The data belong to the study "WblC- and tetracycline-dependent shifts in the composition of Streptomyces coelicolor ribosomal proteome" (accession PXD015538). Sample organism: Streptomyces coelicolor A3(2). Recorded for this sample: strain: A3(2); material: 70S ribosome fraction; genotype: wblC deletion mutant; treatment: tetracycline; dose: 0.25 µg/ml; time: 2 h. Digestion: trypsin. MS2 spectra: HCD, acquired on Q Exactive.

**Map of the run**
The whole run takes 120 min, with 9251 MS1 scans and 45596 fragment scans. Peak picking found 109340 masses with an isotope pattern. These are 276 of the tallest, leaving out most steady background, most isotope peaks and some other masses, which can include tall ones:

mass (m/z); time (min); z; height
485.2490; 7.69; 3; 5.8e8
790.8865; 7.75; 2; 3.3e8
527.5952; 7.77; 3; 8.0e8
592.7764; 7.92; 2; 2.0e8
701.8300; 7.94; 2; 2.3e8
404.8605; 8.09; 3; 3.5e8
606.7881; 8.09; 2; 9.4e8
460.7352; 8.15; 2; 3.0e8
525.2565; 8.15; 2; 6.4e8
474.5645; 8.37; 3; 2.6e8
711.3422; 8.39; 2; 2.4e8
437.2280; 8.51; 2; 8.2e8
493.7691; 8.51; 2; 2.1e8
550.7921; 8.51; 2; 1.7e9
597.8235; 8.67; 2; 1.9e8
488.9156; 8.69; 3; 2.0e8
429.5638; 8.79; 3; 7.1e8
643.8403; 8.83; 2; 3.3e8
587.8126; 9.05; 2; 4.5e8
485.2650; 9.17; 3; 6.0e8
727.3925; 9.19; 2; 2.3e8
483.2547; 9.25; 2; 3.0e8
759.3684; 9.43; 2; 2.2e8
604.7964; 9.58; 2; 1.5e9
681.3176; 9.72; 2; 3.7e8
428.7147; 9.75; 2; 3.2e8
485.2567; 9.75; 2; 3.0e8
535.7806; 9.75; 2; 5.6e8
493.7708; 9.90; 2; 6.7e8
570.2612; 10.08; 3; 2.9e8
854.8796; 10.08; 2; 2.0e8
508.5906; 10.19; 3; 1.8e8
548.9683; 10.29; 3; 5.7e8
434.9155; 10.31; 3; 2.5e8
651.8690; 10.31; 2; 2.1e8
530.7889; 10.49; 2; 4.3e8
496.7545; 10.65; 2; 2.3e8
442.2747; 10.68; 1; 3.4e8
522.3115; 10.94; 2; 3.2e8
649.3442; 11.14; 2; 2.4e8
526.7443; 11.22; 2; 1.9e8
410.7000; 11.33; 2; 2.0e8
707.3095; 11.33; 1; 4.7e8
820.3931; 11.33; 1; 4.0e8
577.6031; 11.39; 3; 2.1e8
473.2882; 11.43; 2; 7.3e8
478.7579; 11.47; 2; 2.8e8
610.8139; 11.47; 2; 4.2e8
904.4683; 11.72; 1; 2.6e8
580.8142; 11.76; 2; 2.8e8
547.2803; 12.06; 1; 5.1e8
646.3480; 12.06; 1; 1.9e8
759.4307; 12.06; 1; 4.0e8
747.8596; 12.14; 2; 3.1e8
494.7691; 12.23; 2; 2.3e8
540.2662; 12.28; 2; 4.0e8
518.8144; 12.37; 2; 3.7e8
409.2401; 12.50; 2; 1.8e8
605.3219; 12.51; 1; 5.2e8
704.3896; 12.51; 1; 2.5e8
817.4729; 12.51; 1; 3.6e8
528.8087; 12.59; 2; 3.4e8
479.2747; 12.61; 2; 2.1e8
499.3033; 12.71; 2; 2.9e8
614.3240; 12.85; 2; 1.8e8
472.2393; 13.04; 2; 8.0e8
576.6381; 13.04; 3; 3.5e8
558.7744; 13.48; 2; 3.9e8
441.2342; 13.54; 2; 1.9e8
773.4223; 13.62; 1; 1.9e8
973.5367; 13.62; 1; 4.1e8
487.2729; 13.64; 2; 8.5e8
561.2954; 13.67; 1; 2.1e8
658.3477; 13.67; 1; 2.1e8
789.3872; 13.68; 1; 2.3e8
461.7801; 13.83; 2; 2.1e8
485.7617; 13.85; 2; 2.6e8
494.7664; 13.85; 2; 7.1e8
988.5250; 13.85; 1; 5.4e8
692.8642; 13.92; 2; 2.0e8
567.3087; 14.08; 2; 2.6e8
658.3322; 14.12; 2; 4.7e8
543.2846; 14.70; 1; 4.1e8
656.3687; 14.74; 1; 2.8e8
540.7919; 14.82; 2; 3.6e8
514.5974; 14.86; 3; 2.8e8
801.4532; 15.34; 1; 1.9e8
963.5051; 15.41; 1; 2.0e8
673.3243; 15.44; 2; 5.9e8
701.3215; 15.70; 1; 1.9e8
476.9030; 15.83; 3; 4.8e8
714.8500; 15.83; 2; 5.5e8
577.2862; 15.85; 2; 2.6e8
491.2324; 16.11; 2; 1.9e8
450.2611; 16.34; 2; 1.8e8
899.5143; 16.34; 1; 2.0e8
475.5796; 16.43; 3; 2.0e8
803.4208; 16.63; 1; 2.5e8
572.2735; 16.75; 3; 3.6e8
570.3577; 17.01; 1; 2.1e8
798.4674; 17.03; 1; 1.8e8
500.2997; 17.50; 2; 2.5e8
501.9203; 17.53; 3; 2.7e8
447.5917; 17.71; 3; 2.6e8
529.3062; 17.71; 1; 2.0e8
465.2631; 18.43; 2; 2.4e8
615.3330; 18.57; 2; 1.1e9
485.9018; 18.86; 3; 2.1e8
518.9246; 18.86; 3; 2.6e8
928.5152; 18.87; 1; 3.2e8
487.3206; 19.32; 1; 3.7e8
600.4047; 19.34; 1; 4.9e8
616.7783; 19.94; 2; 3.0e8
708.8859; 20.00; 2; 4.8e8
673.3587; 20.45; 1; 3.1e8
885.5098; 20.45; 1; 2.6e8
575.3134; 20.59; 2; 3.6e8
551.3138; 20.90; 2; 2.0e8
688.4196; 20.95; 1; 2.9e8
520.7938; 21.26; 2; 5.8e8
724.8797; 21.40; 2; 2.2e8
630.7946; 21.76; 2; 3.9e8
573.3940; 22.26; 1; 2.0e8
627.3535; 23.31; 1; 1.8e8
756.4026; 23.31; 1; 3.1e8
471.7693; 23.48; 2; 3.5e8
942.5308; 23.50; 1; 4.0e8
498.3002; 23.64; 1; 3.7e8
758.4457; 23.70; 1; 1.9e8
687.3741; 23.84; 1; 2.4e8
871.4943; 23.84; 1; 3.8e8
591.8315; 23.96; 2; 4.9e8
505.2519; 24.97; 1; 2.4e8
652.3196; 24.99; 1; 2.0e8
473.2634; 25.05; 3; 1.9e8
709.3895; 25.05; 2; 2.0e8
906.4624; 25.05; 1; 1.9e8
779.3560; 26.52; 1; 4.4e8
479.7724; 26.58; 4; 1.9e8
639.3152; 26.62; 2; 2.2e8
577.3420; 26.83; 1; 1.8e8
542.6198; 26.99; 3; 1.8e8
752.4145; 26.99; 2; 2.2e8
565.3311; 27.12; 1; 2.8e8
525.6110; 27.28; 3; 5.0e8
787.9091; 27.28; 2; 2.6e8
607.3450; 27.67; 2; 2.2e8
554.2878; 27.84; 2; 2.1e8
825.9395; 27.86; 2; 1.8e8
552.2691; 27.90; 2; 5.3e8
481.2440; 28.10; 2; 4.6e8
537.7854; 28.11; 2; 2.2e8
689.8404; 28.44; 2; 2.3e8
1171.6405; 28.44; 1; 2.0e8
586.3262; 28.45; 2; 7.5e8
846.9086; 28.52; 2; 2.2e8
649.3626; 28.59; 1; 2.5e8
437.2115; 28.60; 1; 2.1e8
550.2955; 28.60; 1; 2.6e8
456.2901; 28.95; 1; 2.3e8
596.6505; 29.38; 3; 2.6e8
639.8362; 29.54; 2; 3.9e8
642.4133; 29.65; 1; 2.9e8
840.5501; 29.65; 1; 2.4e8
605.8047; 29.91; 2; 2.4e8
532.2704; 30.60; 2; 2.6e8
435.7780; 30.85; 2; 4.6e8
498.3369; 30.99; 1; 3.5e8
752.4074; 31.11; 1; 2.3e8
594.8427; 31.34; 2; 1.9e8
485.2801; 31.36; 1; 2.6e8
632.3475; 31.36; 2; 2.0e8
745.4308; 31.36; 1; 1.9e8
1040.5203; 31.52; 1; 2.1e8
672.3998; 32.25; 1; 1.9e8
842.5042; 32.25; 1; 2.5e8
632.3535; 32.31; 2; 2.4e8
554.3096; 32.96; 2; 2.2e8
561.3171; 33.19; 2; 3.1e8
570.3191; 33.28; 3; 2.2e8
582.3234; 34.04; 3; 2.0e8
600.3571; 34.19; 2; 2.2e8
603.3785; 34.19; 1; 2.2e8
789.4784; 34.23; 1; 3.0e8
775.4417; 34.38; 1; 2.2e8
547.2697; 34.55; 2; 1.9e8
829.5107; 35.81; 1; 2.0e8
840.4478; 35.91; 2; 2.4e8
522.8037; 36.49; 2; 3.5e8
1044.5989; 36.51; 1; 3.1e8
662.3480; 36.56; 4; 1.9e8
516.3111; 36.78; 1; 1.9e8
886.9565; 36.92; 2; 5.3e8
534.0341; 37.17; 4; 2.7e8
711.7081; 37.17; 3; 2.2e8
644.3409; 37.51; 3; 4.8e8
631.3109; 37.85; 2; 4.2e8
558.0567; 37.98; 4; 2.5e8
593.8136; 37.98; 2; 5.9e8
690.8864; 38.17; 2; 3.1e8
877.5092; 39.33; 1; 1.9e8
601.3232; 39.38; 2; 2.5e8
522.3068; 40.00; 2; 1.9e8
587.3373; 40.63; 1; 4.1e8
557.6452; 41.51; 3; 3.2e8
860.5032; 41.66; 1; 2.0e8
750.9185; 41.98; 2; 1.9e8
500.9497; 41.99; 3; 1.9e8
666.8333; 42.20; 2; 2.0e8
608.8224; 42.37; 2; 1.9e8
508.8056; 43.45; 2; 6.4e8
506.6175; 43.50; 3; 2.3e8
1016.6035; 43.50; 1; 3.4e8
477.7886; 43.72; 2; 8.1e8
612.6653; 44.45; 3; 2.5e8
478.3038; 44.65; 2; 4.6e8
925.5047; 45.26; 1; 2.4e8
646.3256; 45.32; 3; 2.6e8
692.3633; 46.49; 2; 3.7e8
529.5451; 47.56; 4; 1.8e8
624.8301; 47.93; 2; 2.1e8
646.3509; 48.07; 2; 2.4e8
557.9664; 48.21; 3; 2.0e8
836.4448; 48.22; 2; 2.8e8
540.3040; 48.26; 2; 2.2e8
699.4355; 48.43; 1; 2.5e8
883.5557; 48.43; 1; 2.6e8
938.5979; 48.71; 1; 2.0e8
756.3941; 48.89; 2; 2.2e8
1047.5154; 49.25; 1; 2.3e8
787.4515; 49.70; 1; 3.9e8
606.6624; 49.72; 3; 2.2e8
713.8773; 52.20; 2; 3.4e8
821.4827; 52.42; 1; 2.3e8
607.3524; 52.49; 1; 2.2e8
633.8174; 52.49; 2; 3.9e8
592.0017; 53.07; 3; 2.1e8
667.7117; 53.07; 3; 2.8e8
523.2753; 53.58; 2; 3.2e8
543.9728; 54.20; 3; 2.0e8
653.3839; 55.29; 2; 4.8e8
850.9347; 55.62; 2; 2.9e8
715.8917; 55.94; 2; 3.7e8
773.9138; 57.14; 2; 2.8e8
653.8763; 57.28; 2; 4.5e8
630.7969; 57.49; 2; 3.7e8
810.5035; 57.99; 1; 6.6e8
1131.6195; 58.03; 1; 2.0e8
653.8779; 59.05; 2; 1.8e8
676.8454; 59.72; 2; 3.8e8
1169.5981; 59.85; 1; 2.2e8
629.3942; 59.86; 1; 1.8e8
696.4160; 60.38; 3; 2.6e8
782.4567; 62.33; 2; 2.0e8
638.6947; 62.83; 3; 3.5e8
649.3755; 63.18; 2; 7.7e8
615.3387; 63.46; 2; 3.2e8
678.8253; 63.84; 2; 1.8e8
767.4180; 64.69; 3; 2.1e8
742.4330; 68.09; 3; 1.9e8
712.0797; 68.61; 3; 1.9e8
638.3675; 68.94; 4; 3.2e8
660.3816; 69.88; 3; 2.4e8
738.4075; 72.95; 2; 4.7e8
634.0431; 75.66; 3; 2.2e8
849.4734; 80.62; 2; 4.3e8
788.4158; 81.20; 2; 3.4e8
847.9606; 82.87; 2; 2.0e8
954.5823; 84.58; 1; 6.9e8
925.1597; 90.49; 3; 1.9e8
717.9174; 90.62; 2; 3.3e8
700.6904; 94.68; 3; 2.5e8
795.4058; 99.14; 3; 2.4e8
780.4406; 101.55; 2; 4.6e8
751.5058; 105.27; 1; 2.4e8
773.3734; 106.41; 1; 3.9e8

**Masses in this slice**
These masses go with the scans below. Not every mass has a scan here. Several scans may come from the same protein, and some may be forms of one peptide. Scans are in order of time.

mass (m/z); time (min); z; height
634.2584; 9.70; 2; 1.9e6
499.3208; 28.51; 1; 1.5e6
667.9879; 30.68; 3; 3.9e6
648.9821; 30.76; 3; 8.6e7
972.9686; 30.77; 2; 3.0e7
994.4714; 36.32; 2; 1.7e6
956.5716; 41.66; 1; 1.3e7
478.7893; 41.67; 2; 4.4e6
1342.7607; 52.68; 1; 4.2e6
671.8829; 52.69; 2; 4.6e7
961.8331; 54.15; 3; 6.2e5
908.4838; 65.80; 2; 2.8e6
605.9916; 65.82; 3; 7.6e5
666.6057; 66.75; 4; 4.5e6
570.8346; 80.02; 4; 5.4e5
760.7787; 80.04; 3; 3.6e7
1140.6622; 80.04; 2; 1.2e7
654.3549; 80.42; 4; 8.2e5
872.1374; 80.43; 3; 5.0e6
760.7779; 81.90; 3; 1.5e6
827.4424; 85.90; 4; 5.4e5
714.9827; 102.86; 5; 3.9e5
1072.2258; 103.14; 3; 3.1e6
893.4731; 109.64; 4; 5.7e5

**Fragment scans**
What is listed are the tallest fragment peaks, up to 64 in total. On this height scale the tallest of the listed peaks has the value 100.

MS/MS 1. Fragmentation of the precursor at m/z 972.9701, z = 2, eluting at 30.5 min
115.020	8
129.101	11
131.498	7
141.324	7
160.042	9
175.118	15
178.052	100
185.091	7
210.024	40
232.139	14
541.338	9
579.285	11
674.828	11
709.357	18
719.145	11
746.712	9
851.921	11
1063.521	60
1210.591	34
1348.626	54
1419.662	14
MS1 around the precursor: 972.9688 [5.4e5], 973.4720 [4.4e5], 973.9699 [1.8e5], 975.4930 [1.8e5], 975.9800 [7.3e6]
Sequence: GAGGPSVAPGAEAVDKAYDGR (probable)
From: Probable cytosol aminopeptidase (pepA, Q9S2Q7)
Fragment ions:
ion	m/z
y1+	175.118
y2+	232.139
y6+	709.357
y13+	1348.626
y13++	674.828
y14+	1419.662
y17++	851.921
b8-H2O+	579.285

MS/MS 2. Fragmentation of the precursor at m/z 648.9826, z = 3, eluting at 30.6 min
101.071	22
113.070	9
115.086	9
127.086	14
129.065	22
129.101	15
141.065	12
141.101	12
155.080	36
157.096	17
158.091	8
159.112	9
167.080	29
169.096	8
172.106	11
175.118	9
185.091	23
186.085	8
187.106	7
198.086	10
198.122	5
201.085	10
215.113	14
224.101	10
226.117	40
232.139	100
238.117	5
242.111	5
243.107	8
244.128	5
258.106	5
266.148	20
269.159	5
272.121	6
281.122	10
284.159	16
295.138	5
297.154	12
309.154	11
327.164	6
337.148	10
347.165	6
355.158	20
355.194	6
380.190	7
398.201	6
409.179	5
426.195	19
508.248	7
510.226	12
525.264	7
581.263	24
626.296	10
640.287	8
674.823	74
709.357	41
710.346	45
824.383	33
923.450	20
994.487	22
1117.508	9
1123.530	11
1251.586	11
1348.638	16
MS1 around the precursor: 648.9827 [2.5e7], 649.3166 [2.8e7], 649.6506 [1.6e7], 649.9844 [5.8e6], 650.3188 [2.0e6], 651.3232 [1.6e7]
The same neutral mass as scan 1, at another charge and at about the same time. The peaks in common include that scan's y1+, y2+, y6+, y13+ and y13++.
Sequence: GAGGPSVAPGAEAVDKAYDGR (secure)
From: Probable cytosol aminopeptidase (pepA, Q9S2Q7)
Fragment ions:
ion	m/z
y1+	175.118
y2+	232.139
y3+	347.165
y4+	510.226
y5+	581.263
y6+	709.357
y7+	824.383
y8+	923.450
y9+	994.487
y10+	1123.530
y12+	1251.586
y12++	626.296
y13+	1348.638
y13++	674.823
y14++	710.346
b2+	129.065
b3+	186.085
b4+	243.107
y2-NH3+	215.113
b6-H2O+	409.179
b7-H2O+	508.248
a2+	101.071
a3+	158.091
internal-GP-CO	127.086
internal-AP-CO	141.101
internal-GP	155.080
internal-PS-CO	157.096
internal-SV-CO	159.112
internal-PS-H2O	167.080
internal-AP	169.096
internal-PS	185.091
internal-SV	187.106
internal-AE	201.085
internal-GPS-H2O	224.101
internal-APG	226.117
internal-GPS	242.111
internal-DK	244.128
internal-GAE	258.106
internal-PSV-H2O	266.148
internal-AEA	272.121
internal-PSV	284.159
internal-APGA	297.154
internal-PGAE	355.158
internal-PSVA	355.194
internal-PGAEA	426.195
internal-PGAEAV	525.264

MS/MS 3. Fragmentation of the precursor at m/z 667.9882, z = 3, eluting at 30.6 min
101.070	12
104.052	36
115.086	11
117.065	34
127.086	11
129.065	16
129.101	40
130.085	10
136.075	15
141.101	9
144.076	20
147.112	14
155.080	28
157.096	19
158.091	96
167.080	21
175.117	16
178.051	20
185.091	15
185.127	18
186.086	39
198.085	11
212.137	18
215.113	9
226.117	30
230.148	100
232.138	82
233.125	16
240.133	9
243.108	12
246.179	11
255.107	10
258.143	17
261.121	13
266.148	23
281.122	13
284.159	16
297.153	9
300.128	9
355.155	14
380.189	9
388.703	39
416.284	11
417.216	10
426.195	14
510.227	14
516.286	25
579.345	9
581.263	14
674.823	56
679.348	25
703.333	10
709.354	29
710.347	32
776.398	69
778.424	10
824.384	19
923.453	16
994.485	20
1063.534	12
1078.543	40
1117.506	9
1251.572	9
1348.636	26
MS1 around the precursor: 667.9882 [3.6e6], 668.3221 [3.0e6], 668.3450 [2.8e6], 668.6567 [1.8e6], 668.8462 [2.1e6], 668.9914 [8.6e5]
Against scan 2, this peptide measures about 57.02 Da heavier. The peaks in common include scan 2's y5+, y6+, y7+, y8+, y9+, y13+, y13++ and y14++. Moved by the same mass: scan 2's b2+ to 186.086, b3+ to 243.108, b4+ to 300.128.
Sequence: [Carbamidomethyl]-GAGGPSVAPGAEAVDKAYDGR (favoured)
From: Probable cytosol aminopeptidase (pepA, Q9S2Q7), if the peptide is right
Fragment ions:
ion	m/z
y1+	175.117
y2+	232.138
y4+	510.227
y5+	581.263
y6+	709.354
y7+	824.384
y8+	923.453
y9+	994.485
y13+	1348.636
y13++	674.823
y14++	710.347
b2+	186.086
b3+	243.108
b4+	300.128
a2+	158.091
a3+	215.113
internal-APG	226.117
internal-SVA-H2O	240.133
internal-SVA	258.143
internal-PSV-H2O	266.148
internal-PSV	284.159
internal-APGA	297.153
internal-PGAE	355.155
internal-PGAEA	426.195
imm(Y)	136.075

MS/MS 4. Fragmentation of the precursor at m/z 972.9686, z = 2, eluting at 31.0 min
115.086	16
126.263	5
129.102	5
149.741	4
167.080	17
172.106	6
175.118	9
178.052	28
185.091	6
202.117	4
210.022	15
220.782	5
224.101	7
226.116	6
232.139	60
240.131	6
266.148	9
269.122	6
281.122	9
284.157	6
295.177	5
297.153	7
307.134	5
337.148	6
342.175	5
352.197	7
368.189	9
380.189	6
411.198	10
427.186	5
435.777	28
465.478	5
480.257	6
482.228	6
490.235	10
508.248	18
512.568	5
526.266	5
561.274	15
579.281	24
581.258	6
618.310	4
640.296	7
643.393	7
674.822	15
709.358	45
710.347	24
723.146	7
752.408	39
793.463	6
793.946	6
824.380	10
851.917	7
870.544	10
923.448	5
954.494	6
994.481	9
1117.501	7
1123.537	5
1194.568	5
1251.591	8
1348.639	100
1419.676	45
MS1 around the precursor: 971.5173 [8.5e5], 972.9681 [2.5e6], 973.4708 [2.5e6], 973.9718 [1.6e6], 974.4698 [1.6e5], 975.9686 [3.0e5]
The same precursor as scan 1. Shared peaks include that scan's y1+, y2+, y6+, y13+, y13++, y14+ and y17++.
Sequence: GAGGPSVAPGAEAVDKAYDGR (secure)
From: Probable cytosol aminopeptidase (pepA, Q9S2Q7)
Fragment ions:
ion	m/z
y1+	175.118
y2+	232.139
y5+	581.258
y6+	709.358
y7+	824.380
y8+	923.448
y9+	994.481
y10+	1123.537
y11+	1194.568
y12+	1251.591
y13+	1348.639
y13++	674.822
y14+	1419.676
y14++	710.347
y17++	851.917
b6+	427.186
b7+	526.266
b7-H2O+	508.248
b8-H2O+	579.281
internal-PS-H2O	167.080
internal-PS	185.091
internal-APG	226.116
internal-PSV-H2O	266.148
internal-PSV	284.157
internal-APGA	297.153

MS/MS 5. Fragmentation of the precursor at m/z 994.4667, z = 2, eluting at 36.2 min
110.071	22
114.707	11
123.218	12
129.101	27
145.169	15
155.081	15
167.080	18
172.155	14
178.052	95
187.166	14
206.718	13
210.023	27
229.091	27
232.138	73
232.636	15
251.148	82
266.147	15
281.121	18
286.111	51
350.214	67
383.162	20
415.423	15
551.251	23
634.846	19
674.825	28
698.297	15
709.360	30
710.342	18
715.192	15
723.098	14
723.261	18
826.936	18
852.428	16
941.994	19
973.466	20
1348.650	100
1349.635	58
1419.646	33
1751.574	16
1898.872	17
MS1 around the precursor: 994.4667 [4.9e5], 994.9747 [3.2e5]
Sequence: [Carbamyl]-GAGGPSVAPGAEAVDKAYDGR (uncertain)
From: Probable cytosol aminopeptidase (pepA, Q9S2Q7), if the peptide is right
Fragment ions:
ion	m/z
y2+	232.138
y6+	709.360
y13+	1348.650
y13++	674.825
y14++	710.342
b3+	229.091
b4+	286.111
b5+	383.162
b7-H2O+	551.251

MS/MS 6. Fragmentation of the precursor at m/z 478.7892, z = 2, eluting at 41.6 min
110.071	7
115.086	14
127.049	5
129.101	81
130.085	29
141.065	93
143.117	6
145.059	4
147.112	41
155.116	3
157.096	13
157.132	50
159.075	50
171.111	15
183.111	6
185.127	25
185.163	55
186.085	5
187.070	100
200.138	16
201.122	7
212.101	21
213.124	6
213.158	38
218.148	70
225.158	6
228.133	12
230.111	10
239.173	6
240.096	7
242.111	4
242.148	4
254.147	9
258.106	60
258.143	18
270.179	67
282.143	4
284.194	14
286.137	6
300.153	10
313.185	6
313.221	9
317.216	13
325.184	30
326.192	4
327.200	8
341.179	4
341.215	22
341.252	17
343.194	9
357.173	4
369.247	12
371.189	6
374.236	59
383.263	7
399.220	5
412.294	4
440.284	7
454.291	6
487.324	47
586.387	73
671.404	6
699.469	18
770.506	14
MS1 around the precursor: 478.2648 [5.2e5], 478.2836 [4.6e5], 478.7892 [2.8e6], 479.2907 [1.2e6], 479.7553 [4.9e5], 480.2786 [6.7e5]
Sequence: ADAIVIGVAK (secure)
From: Probable cytosol aminopeptidase (pepA, Q9S2Q7)
Fragment ions:
ion	m/z
y1+	147.112
y2+	218.148
y3+	317.216
y4+	374.236
y5+	487.324
y6+	586.387
y7+	699.469
y8+	770.506
b2+	187.070
b3+	258.106
b4+	371.189
y1-H2O+	129.101
y1-NH3+	130.085
y2-H2O+	200.138
y2-NH3+	201.122
b3-H2O+	240.096
a2+	159.075
a3+	230.111
a4+	343.194
internal-IG-CO	143.117
internal-GV	157.096
internal-AI-CO	157.132
internal-IG	171.111
internal-AI	185.127
internal-IV-CO	185.163
internal-IV	213.158
internal-GVA	228.133
internal-VIG	270.179
internal-AIV	284.194
internal-DAI	300.153
internal-IGVA	341.215
internal-VIGV	369.247
internal-IVIG	383.263
internal-DAIV	399.220

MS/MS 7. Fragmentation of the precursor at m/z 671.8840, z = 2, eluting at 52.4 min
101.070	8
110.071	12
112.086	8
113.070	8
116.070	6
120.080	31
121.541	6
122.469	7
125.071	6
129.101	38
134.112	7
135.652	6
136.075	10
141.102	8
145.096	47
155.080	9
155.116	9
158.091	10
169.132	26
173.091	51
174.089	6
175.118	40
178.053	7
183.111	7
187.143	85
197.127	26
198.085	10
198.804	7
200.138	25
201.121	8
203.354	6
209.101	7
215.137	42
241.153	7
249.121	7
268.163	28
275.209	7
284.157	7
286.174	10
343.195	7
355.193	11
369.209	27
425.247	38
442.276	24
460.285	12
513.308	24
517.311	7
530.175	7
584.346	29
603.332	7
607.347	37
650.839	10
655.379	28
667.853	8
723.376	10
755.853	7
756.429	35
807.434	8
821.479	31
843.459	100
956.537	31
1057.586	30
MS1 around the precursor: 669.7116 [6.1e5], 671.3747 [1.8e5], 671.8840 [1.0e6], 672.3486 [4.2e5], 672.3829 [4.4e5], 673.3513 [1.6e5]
Sequence: TALTLSTAAAPGLR (secure)
From: Probable cytosol aminopeptidase (pepA, Q9S2Q7)
Fragment ions:
ion	m/z
y1+	175.118
y4+	442.276
y5+	513.308
y6+	584.346
y7+	655.379
y8+	756.429
y9+	843.459
y10+	956.537
y11+	1057.586
b2+	173.091
b3+	286.174
y1-NH3+	158.091
y4-NH3+	425.247
b2-H2O+	155.080
b3-H2O+	268.163
b4-H2O+	369.209
a2+	145.096
internal-LS-H2O	183.111
internal-LT-CO	187.143
internal-LT-H2O	197.127
internal-LS	201.121
internal-LT	215.137
imm(R-NH3)	112.086

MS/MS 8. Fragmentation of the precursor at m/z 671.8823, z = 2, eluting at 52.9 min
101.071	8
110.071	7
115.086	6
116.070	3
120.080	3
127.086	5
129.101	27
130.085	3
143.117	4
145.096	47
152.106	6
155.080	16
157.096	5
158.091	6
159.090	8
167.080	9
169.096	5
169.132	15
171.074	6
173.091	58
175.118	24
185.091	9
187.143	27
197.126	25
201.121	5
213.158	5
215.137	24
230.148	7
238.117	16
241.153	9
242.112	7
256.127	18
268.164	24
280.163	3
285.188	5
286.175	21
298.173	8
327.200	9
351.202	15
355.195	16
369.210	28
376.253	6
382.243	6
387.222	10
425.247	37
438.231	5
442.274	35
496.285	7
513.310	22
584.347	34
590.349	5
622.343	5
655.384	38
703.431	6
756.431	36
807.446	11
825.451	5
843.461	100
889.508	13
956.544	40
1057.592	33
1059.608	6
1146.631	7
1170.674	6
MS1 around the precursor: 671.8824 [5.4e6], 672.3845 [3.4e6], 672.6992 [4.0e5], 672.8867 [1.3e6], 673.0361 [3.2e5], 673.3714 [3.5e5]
The same precursor as scan 7. Shared peaks include that scan's y4+, y5+, y6+, y7+, y8+, y9+, y10+ and y11+.
Sequence: TALTLSTAAAPGLR (secure)
From: Probable cytosol aminopeptidase (pepA, Q9S2Q7)
Fragment ions:
ion	m/z
y1+	175.118
y4+	442.274
y5+	513.310
y6+	584.347
y7+	655.384
y8+	756.431
y9+	843.461
y10+	956.544
y11+	1057.592
y12+	1170.674
b2+	173.091
b3+	286.175
b4+	387.222
y1-NH3+	158.091
y4-NH3+	425.247
y5-NH3+	496.285
y9-H2O+	825.451
b2-H2O+	155.080
b3-H2O+	268.164
b4-H2O+	369.210
a2+	145.096
internal-AP	169.096
internal-LT-CO	187.143
internal-LT-H2O	197.126
internal-LS	201.121
internal-LT	215.137

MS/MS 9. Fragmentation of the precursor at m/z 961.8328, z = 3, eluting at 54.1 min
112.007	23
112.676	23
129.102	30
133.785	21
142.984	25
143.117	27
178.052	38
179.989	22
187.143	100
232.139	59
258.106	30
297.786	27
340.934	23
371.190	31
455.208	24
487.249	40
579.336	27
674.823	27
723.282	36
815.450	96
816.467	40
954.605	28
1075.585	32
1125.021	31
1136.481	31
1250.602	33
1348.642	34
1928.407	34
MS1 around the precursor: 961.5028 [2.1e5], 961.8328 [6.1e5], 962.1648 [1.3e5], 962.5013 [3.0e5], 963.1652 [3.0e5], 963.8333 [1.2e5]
Sequence: ADAIVIGVAKGAGGPSVAPGAEAVDKAYDGR via the M+1 peak (uncertain)
From: Probable cytosol aminopeptidase (pepA, Q9S2Q7), if the peptide is right
Fragment ions:
ion	m/z
y2+	232.139
y13+	1348.642
y13++	674.823
b3+	258.106
b4+	371.190

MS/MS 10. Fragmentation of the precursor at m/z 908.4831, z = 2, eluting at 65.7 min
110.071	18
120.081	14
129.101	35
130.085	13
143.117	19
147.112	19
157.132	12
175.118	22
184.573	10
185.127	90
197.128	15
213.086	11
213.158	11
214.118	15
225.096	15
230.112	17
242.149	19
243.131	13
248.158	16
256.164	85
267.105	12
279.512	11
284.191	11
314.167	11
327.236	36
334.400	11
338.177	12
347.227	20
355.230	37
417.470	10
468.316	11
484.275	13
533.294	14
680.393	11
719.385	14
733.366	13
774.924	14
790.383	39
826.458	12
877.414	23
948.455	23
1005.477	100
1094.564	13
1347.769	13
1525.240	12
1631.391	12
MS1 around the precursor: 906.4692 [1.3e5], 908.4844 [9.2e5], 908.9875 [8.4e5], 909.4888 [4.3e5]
Sequence: LAAVLETLGASGAEGEVTK (secure)
From: Probable cytosol aminopeptidase (pepA, Q9S2Q7)
Fragment ions:
ion	m/z
y1+	147.112
y2+	248.158
y3+	347.227
y5+	533.294
y7+	733.366
y8+	790.383
y9+	877.414
y10+	948.455
y11+	1005.477
b2+	185.127
b3+	256.164
b4+	355.230
b5+	468.316
y1-H2O+	129.101
y1-NH3+	130.085
b7-H2O+	680.393
a2+	157.132
a4+	327.236
internal-VL	213.158
internal-AAV	242.149
internal-LE	243.131

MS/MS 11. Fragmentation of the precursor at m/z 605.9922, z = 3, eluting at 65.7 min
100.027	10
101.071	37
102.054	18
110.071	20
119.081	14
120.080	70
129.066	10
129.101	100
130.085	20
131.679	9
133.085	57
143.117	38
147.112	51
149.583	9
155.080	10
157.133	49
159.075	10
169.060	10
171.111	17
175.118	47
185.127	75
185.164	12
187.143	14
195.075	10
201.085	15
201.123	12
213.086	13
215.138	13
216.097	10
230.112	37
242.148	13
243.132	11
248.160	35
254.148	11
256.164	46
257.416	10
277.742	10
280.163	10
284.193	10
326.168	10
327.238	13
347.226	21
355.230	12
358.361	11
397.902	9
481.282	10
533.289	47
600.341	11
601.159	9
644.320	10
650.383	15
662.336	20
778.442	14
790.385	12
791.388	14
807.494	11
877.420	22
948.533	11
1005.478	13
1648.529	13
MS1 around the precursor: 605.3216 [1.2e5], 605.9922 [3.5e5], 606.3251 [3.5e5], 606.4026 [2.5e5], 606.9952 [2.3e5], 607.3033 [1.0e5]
The same neutral mass as scan 10, at another charge and at about the same time. Recurring here: that scan's b4+, y1+, y2+, y3+, y5+, y8+, y9+ and y11+.
Sequence: LAAVLETLGASGAEGEVTK (secure)
From: Probable cytosol aminopeptidase (pepA, Q9S2Q7)
Fragment ions:
ion	m/z
y1+	147.112
y2+	248.160
y3+	347.226
y5+	533.289
y6+	662.336
y8+	790.385
y9+	877.420
y11+	1005.478
b2+	185.127
b3+	256.164
b4+	355.230
y1-H2O+	129.101
y1-NH3+	130.085
y6-H2O+	644.320
a2+	157.133
a4+	327.238
internal-GAS	216.097
internal-AAV	242.148
internal-AVL	284.193
imm(E)	102.054

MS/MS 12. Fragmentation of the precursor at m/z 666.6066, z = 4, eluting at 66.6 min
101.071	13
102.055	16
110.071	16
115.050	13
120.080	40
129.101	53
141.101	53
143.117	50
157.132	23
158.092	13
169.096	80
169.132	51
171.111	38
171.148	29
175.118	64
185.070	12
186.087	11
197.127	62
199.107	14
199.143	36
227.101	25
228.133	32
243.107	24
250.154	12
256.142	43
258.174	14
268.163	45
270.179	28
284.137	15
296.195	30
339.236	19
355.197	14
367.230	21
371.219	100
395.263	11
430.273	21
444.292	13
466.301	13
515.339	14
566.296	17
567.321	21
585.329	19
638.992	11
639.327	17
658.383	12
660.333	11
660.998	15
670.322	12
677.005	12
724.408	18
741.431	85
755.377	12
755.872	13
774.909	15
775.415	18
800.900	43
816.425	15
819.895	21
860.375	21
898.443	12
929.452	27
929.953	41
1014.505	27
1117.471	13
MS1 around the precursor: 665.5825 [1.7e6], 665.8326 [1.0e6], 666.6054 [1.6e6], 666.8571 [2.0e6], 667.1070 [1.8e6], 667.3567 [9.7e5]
Sequence: APVVVAVGLGAEPEKDAGFDPEALRR (probable)
From: Probable cytosol aminopeptidase (pepA, Q9S2Q7)
Fragment ions:
ion	m/z
y1+	175.118
y4+	515.339
y4++	258.174
y6+	741.431
y6++	371.219
y10++	566.296
y14++	800.900
y17++	929.452
y19++	1014.505
b2+	169.096
b3+	268.163
b4+	367.230
b5+	466.301
y1-NH3+	158.092
y6-NH3+	724.408
b3-H2O+	250.154
a2+	141.101
a4+	339.236
internal-VA-CO	143.117
internal-PV-CO	169.132
internal-VA	171.111
internal-VV-CO	171.148
internal-PV	197.127
internal-EP-CO	199.107
internal-VV	199.143
internal-EP	227.101
internal-AVG	228.133
internal-VVA	270.179
internal-PVV	296.195
internal-PEK	355.197
internal-PVVV	395.263
internal-PEALR	567.321
imm(E)	102.055
imm(F)	120.080
y17++ isotope	929.953

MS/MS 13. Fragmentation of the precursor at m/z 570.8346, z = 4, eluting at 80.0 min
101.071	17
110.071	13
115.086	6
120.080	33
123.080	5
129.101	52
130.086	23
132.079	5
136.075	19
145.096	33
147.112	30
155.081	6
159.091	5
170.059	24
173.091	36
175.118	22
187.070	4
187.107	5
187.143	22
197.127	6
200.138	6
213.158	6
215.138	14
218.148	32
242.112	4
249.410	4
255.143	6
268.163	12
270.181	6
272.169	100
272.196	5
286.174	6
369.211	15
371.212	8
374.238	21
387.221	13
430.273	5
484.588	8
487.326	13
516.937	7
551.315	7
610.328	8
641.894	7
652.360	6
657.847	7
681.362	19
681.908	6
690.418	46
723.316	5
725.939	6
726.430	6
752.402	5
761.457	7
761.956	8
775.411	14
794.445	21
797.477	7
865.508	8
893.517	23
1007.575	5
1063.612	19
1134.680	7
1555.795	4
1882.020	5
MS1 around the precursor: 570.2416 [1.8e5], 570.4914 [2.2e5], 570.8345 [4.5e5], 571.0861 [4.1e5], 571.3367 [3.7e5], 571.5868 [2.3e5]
Compared with scan 8, the neutral mass is about 937.56 Da heavier. Recurring here: that scan's b2+, b3+ and b4+.
Sequence: TALTLSTAAAPGLRADAIVIGVAK (probable)
From: Probable cytosol aminopeptidase (pepA, Q9S2Q7)
Fragment ions:
ion	m/z
y1+	147.112
y2+	218.148
y4+	374.238
y5+	487.326
y13++	641.894
y14++	690.418
y15++	725.939
y16++	761.457
b2+	173.091
b3+	286.174
b4+	387.221
y1-H2O+	129.101
y1-NH3+	130.086
y2-H2O+	200.138
y14-NH3++	681.908
b2-H2O+	155.081
b3-H2O+	268.163
b4-H2O+	369.211
a2+	145.096
internal-VIG	270.181
internal-PGLRAD	610.328
y16++ isotope	761.956

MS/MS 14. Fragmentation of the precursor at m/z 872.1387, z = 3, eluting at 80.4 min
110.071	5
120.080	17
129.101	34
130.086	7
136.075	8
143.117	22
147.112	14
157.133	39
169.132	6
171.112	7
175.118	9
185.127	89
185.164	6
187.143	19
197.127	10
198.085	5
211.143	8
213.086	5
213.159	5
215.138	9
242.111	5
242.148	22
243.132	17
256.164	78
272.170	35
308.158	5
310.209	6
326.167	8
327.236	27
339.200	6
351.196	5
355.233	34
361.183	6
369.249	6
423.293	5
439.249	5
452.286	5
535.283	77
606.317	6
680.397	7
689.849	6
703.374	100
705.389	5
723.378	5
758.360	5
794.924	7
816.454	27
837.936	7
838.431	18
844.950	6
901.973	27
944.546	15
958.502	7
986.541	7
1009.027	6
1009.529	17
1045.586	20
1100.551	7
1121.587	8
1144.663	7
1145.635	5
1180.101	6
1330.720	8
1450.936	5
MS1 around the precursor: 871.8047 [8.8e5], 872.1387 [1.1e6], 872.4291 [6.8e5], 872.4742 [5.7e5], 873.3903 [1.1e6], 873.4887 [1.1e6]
Sequence: LAAVLETLGASGAEGEVTKLPAPSGFK via the M+1 peak (secure)
From: Probable cytosol aminopeptidase (pepA, Q9S2Q7)
Fragment ions:
ion	m/z
y1+	147.112
y3+	351.196
y5+	535.283
y6+	606.317
y7+	703.374
y8+	816.454
y9+	944.546
y10+	1045.586
y11+	1144.663
y13+	1330.720
y17++	837.936
y19++	901.973
y20++	958.502
y21++	1009.027
b2+	185.127
b3+	256.164
b4+	355.233
y1-H2O+	129.101
y1-NH3+	130.086
y23-NH3++	1121.587
b7-H2O+	680.397
a2+	157.133
a4+	327.236
internal-AV-CO	143.117
internal-AV	171.112
internal-VL-CO	185.164
internal-TL-CO	187.143
internal-TL-H2O	197.127
internal-LP	211.143
internal-VL	213.159
internal-TL	215.138
internal-PSG	242.111
internal-AAV	242.148
internal-LE	243.132
imm(F)	120.080
y17++ isotope	838.431
y21++ isotope	1009.529

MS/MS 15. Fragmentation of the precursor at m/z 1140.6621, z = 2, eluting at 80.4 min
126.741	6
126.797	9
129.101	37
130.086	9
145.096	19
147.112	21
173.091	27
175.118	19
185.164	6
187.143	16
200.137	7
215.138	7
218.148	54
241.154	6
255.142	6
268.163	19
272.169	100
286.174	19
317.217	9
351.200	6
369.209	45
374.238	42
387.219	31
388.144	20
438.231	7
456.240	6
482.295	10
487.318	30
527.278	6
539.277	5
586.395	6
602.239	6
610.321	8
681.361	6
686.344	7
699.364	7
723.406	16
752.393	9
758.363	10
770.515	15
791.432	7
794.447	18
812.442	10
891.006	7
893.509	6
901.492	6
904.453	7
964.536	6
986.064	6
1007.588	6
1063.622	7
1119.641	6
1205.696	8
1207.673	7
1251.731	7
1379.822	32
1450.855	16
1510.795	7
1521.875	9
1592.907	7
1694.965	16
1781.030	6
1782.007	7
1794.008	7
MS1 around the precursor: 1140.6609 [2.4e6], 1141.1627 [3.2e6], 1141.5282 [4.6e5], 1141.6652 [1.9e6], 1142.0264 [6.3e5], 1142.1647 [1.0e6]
The same neutral mass as scan 13, in a different charge state and at about the same time. The peaks in common include that scan's b2+, b3+, b4+, y1+, y2+, y4+ and y5+.
Sequence: TALTLSTAAAPGLRADAIVIGVAK (secure)
From: Probable cytosol aminopeptidase (pepA, Q9S2Q7)
Fragment ions:
ion	m/z
y1+	147.112
y2+	218.148
y3+	317.217
y4+	374.238
y5+	487.318
y6+	586.395
y8+	770.515
y14+	1379.822
y15+	1450.855
y16+	1521.875
y17+	1592.907
y19+	1781.030
y19++	891.006
b2+	173.091
b3+	286.174
b4+	387.219
b10+	901.492
b16+	1510.795
b17++	791.432
b18+	1694.965
b19+	1794.008
y1-H2O+	129.101
y1-NH3+	130.086
y2-H2O+	200.137
b3-H2O+	268.163
b4-H2O+	369.209
b5-H2O+	482.295
b9-H2O+	812.442
a2+	145.096
internal-LT-CO	187.143
internal-LT	215.138

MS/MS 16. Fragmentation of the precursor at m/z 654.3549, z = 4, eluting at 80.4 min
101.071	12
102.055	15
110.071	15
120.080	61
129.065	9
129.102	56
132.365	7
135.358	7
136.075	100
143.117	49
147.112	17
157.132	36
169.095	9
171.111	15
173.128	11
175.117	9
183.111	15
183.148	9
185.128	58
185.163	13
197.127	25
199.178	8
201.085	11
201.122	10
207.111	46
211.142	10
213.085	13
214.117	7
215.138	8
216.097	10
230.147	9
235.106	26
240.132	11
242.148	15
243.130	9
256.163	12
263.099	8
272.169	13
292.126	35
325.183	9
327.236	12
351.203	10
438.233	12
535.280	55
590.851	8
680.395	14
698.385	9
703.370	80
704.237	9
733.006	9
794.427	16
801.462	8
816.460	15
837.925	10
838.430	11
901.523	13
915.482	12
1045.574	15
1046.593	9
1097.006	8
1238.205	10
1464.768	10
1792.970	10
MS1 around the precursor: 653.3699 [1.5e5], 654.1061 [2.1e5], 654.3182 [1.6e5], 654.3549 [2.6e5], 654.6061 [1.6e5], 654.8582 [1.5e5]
Sequence: LAAVLETLGASGAEGEVTKLPAPSGFK via the M+1 peak (probable)
From: Probable cytosol aminopeptidase (pepA, Q9S2Q7)
Fragment ions:
ion	m/z
y1+	147.112
y3+	351.203
y4+	438.233
y5+	535.280
y7+	703.370
y8+	816.460
y16++	794.427
y17++	837.925
b2+	185.128
b3+	256.163
y1-H2O+	129.102
b7-H2O+	680.395
a2+	157.132
internal-GAS	216.097
internal-AAV	242.148
internal-SGF	292.126
imm(E)	102.055
imm(F)	120.080
y17++ isotope	838.430

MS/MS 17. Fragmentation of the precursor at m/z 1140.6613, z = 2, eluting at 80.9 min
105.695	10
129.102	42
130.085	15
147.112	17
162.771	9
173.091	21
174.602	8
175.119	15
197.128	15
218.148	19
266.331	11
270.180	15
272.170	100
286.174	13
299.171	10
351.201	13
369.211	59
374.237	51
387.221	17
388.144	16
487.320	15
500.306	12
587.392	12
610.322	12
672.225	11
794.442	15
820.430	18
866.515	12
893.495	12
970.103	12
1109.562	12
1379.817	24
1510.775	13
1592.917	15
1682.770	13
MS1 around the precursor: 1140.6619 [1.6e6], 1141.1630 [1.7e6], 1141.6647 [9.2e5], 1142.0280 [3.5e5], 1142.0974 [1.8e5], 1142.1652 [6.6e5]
The same neutral mass as scan 13, in a different charge state. The peaks in common include scan 13's b2+, b3+, b4+, y1+, y2+, y4+ and y5+.
Sequence: TALTLSTAAAPGLRADAIVIGVAK (probable)
From: Probable cytosol aminopeptidase (pepA, Q9S2Q7)
Fragment ions:
ion	m/z
y1+	147.112
y2+	218.148
y4+	374.237
y5+	487.320
y14+	1379.817
b2+	173.091
b3+	286.174
b4+	387.221
b5+	500.306
y1-H2O+	129.102
y1-NH3+	130.085
b4-H2O+	369.211
internal-VIG	270.180

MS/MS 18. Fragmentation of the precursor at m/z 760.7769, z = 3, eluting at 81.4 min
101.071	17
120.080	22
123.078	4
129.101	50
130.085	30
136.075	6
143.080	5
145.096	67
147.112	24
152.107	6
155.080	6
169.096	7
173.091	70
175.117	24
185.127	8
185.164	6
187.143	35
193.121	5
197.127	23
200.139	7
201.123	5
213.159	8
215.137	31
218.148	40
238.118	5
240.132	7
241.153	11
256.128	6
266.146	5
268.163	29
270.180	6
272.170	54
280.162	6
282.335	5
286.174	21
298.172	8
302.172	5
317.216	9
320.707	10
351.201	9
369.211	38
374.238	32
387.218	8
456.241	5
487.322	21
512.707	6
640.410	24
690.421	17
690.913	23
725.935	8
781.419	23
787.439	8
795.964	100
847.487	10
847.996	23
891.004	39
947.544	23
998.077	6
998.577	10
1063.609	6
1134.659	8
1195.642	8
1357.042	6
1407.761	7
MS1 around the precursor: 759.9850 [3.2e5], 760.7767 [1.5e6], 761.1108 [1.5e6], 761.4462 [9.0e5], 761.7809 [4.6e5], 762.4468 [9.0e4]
The same neutral mass as scan 13, at another charge. Recurring here: scan 13's b3+, b4+, y1+, y2+, y4+, y5+, y14++ and y15++.
Sequence: TALTLSTAAAPGLRADAIVIGVAK (secure)
From: Probable cytosol aminopeptidase (pepA, Q9S2Q7)
Fragment ions:
ion	m/z
y1+	147.112
y2+	218.148
y3+	317.216
y4+	374.238
y5+	487.322
y14++	690.421
y15++	725.935
y18++	847.487
y19++	891.004
y20++	947.544
y21++	998.077
b2+	173.091
b3+	286.174
b4+	387.218
y1-H2O+	129.101
y1-NH3+	130.085
y2-H2O+	200.139
y2-NH3+	201.123
b2-H2O+	155.080
b3-H2O+	268.163
b4-H2O+	369.211
a2+	145.096
internal-AA	143.080
internal-AP	169.096
internal-AL	185.127
internal-IV-CO	185.164
internal-LT-CO	187.143
internal-LT-H2O	197.127
internal-IV	213.159
internal-LT	215.137
internal-AAP	240.132
internal-VIG	270.180
y21++ isotope	998.577

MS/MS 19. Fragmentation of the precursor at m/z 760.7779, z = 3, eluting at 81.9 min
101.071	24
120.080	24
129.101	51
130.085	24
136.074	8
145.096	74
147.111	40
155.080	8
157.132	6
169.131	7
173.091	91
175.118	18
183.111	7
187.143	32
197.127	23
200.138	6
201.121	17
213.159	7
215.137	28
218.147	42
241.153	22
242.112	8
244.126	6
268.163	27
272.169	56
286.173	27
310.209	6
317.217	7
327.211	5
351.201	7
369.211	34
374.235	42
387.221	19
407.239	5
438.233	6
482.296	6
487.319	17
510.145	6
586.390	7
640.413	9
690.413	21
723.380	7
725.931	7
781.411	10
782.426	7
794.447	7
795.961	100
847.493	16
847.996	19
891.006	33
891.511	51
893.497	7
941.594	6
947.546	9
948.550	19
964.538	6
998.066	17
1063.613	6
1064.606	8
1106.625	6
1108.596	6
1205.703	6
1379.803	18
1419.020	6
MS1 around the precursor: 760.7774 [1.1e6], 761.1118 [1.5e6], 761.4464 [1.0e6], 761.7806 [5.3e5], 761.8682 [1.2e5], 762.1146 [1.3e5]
The same neutral mass as scan 15, in a different charge state, but 2 min later. Recurring here: scan 15's y1+, y2+, y3+, y4+, y5+, y6+, y14+ and y19++.
Sequence: TALTLSTAAAPGLRADAIVIGVAK (secure)
From: Probable cytosol aminopeptidase (pepA, Q9S2Q7)
Fragment ions:
ion	m/z
y1+	147.111
y2+	218.147
y3+	317.217
y4+	374.235
y5+	487.319
y6+	586.390
y14+	1379.803
y14++	690.413
y15++	725.931
y18++	847.493
y19++	891.006
y20++	947.546
y21++	998.066
b2+	173.091
b3+	286.173
b4+	387.221
y1-H2O+	129.101
y1-NH3+	130.085
y2-H2O+	200.138
y2-NH3+	201.121
b2-H2O+	155.080
b3-H2O+	268.163
b4-H2O+	369.211
b5-H2O+	482.296
b17-H2O++	782.426
a2+	145.096
internal-LT-CO	187.143
internal-LT-H2O	197.127
internal-IV	213.159
internal-LT	215.137
internal-TAA	244.126
internal-GLR	327.211
y18++ isotope	847.996
y19++ isotope	891.511

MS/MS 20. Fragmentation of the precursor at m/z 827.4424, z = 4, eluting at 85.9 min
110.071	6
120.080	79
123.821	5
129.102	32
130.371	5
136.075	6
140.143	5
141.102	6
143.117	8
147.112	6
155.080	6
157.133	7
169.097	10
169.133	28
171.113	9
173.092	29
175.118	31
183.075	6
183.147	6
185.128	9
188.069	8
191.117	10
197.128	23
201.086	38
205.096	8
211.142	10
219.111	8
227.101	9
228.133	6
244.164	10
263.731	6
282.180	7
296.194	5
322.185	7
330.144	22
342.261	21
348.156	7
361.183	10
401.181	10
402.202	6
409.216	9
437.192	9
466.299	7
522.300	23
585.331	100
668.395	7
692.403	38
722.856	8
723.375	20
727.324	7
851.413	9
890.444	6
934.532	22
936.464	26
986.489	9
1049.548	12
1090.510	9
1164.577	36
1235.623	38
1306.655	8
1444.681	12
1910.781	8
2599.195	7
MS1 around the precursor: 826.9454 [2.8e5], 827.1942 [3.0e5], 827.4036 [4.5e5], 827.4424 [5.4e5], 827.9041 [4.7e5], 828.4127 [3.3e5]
Sequence: LPAPSGFKAPVVVAVGLGAEPEKDAGFDPEALR via the M+2 peak (probable)
From: Probable cytosol aminopeptidase (pepA, Q9S2Q7)
Fragment ions:
ion	m/z
y1+	175.118
y5+	585.331
y10+	1090.510
y13+	1444.681
y13++	722.856
y16++	851.413
y18++	936.464
b2+	211.142
b3+	282.180
a2+	183.147
internal-AVG	228.133
internal-PVV	296.194
internal-PVVVA	466.299
imm(F)	120.080

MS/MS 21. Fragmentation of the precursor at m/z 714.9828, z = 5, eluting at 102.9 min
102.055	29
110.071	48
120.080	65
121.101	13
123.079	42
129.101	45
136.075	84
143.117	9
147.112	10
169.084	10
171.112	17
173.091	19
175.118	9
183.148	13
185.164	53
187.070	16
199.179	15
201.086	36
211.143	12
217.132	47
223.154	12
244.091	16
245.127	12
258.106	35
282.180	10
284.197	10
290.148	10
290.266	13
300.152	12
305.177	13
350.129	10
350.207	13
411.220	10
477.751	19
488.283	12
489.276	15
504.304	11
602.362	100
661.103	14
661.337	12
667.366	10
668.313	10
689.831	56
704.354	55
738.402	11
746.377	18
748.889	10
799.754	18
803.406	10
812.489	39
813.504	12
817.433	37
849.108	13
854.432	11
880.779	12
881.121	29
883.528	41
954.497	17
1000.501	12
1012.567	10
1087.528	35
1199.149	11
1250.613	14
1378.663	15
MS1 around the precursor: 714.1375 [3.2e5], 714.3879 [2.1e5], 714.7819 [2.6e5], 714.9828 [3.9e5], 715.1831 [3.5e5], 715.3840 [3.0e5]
Sequence: KAAFALPLAEAADAGVVAEGLLLGAYSFDAYKASAK via the M+1 peak (probable)
From: Probable cytosol aminopeptidase (pepA, Q9S2Q7)
Fragment ions:
ion	m/z
y1+	147.112
y3+	305.177
y5+	504.304
y6+	667.366
y7+	738.402
y9+	1000.501
y10+	1087.528
y11+	1250.613
y13+	1378.663
y13++	689.831
y14++	746.377
b5+	489.276
b6+	602.362
b7++	350.207
b8+	812.489
b9+	883.528
b10+	1012.567
b16++	748.889
y1-H2O+	129.101
internal-VA-CO	143.117
internal-VA	171.112
internal-AE-CO	173.091
internal-LP-CO	183.148
internal-AD	187.070
internal-AE	201.086
internal-LP	211.143
internal-DAG	244.091
internal-AAD	258.106
internal-ALP	282.180
internal-AAF	290.148
internal-VAE	300.152
internal-SFD	350.129
internal-PLAE	411.220
imm(E)	102.055
imm(F)	120.080
imm(Y)	136.075

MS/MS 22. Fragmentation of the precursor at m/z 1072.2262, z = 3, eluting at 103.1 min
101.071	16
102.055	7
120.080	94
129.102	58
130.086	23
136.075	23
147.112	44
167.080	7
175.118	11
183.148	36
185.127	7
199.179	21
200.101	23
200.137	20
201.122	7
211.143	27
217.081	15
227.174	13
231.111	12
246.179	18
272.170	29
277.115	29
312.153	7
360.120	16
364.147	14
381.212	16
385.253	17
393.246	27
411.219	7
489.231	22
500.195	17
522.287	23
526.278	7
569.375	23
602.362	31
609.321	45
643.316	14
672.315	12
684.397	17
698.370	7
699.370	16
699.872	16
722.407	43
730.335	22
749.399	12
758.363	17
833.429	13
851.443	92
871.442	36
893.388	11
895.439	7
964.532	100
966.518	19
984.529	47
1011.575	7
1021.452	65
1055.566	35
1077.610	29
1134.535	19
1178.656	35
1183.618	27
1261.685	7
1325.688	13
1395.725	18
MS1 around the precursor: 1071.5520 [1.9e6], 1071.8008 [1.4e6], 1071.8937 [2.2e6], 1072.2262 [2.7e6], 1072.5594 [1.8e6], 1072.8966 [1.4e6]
Sequence: KAAFALPLAEAADAGVVAEGLLLGAYSFDAYK via the M+2 peak (probable)
From: Probable cytosol aminopeptidase (pepA, Q9S2Q7)
Fragment ions:
ion	m/z
y1+	147.112
y3+	381.212
y6+	730.335
y7+	893.388
y9+	1021.452
y10+	1134.535
b2+	200.137
b6+	602.362
b15++	699.370
y1-H2O+	129.102
y1-NH3+	130.086
internal-PLAE	411.219
imm(E)	102.055
imm(F)	120.080
imm(Y)	136.075
b15++ isotope	699.872

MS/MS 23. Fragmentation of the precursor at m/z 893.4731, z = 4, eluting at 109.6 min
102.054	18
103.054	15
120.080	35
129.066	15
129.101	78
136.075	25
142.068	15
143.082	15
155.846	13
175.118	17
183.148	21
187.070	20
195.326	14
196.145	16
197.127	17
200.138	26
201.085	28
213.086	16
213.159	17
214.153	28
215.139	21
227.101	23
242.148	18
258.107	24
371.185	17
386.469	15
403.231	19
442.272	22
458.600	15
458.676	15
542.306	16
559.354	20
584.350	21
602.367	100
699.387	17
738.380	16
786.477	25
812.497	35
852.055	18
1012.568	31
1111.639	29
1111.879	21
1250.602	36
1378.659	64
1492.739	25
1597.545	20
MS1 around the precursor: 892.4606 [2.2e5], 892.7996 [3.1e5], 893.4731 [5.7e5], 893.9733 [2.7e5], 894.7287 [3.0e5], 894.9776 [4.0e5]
Sequence: KAAFALPLAEAADAGVVAEGLLLGAYSFDAYKASAK via the M+1 peak (probable)
From: Probable cytosol aminopeptidase (pepA, Q9S2Q7)
Fragment ions:
ion	m/z
y11+	1250.602
y13+	1378.659
b2+	200.138
b6+	602.367
b8+	812.497
b9++	442.272
b10+	1012.568
b11++	542.306
b15++	699.387
y1-H2O+	129.101
b6-H2O+	584.350
internal-LGA	242.148
internal-AAD	258.107
internal-AFAL	403.231
imm(E)	102.054
imm(F)	120.080
imm(Y)	136.075

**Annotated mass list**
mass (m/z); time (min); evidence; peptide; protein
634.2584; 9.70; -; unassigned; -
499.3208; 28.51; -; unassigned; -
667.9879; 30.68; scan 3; [Carbamidomethyl]-GAGGPSVAPGAEAVDKAYDGR (uncertain); pepA, if the peptide is right
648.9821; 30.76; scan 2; GAGGPSVAPGAEAVDKAYDGR; pepA
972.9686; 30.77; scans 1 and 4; GAGGPSVAPGAEAVDKAYDGR; pepA
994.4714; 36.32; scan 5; [Carbamyl]-GAGGPSVAPGAEAVDKAYDGR (only a guess); pepA, if the peptide is right
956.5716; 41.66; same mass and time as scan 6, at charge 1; ADAIVIGVAK; pepA
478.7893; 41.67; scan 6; ADAIVIGVAK; pepA
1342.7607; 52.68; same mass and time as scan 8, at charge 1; TALTLSTAAAPGLR; pepA
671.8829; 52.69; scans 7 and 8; TALTLSTAAAPGLR; pepA
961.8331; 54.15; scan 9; ADAIVIGVAKGAGGPSVAPGAEAVDKAYDGR via the M+1 peak (uncertain); pepA, if the peptide is right
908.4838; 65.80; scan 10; LAAVLETLGASGAEGEVTK; pepA
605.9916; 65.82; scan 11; LAAVLETLGASGAEGEVTK; pepA
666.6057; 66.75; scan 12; APVVVAVGLGAEPEKDAGFDPEALRR; pepA
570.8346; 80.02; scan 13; TALTLSTAAAPGLRADAIVIGVAK; pepA
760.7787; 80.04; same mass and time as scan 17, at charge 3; TALTLSTAAAPGLRADAIVIGVAK; pepA
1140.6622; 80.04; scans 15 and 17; TALTLSTAAAPGLRADAIVIGVAK; pepA
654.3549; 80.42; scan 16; LAAVLETLGASGAEGEVTKLPAPSGFK via the M+1 peak; pepA
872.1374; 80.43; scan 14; LAAVLETLGASGAEGEVTKLPAPSGFK via the M+1 peak; pepA
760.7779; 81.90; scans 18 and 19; TALTLSTAAAPGLRADAIVIGVAK; pepA
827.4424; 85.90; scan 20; LPAPSGFKAPVVVAVGLGAEPEKDAGFDPEALR via the M+2 peak; pepA
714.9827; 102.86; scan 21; KAAFALPLAEAADAGVVAEGLLLGAYSFDAYKASAK via the M+1 peak; pepA
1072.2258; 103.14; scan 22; KAAFALPLAEAADAGVVAEGLLLGAYSFDAYK via the M+2 peak; pepA
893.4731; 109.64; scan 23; KAAFALPLAEAADAGVVAEGLLLGAYSFDAYKASAK via the M+1 peak; pepA

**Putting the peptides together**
- Scans 1, 2, 4, 6, 7, 8, 10, 11, 12, 13, 14, 15, 16, 17, 18, 19, 20, 21, 22 and 23: 10 peptides of Probable cytosol aminopeptidase (pepA, Q9S2Q7). These scans cover residues 2-99 and 113-148 of its 517 residues. Scans 3, 5 and 9 may belong here too.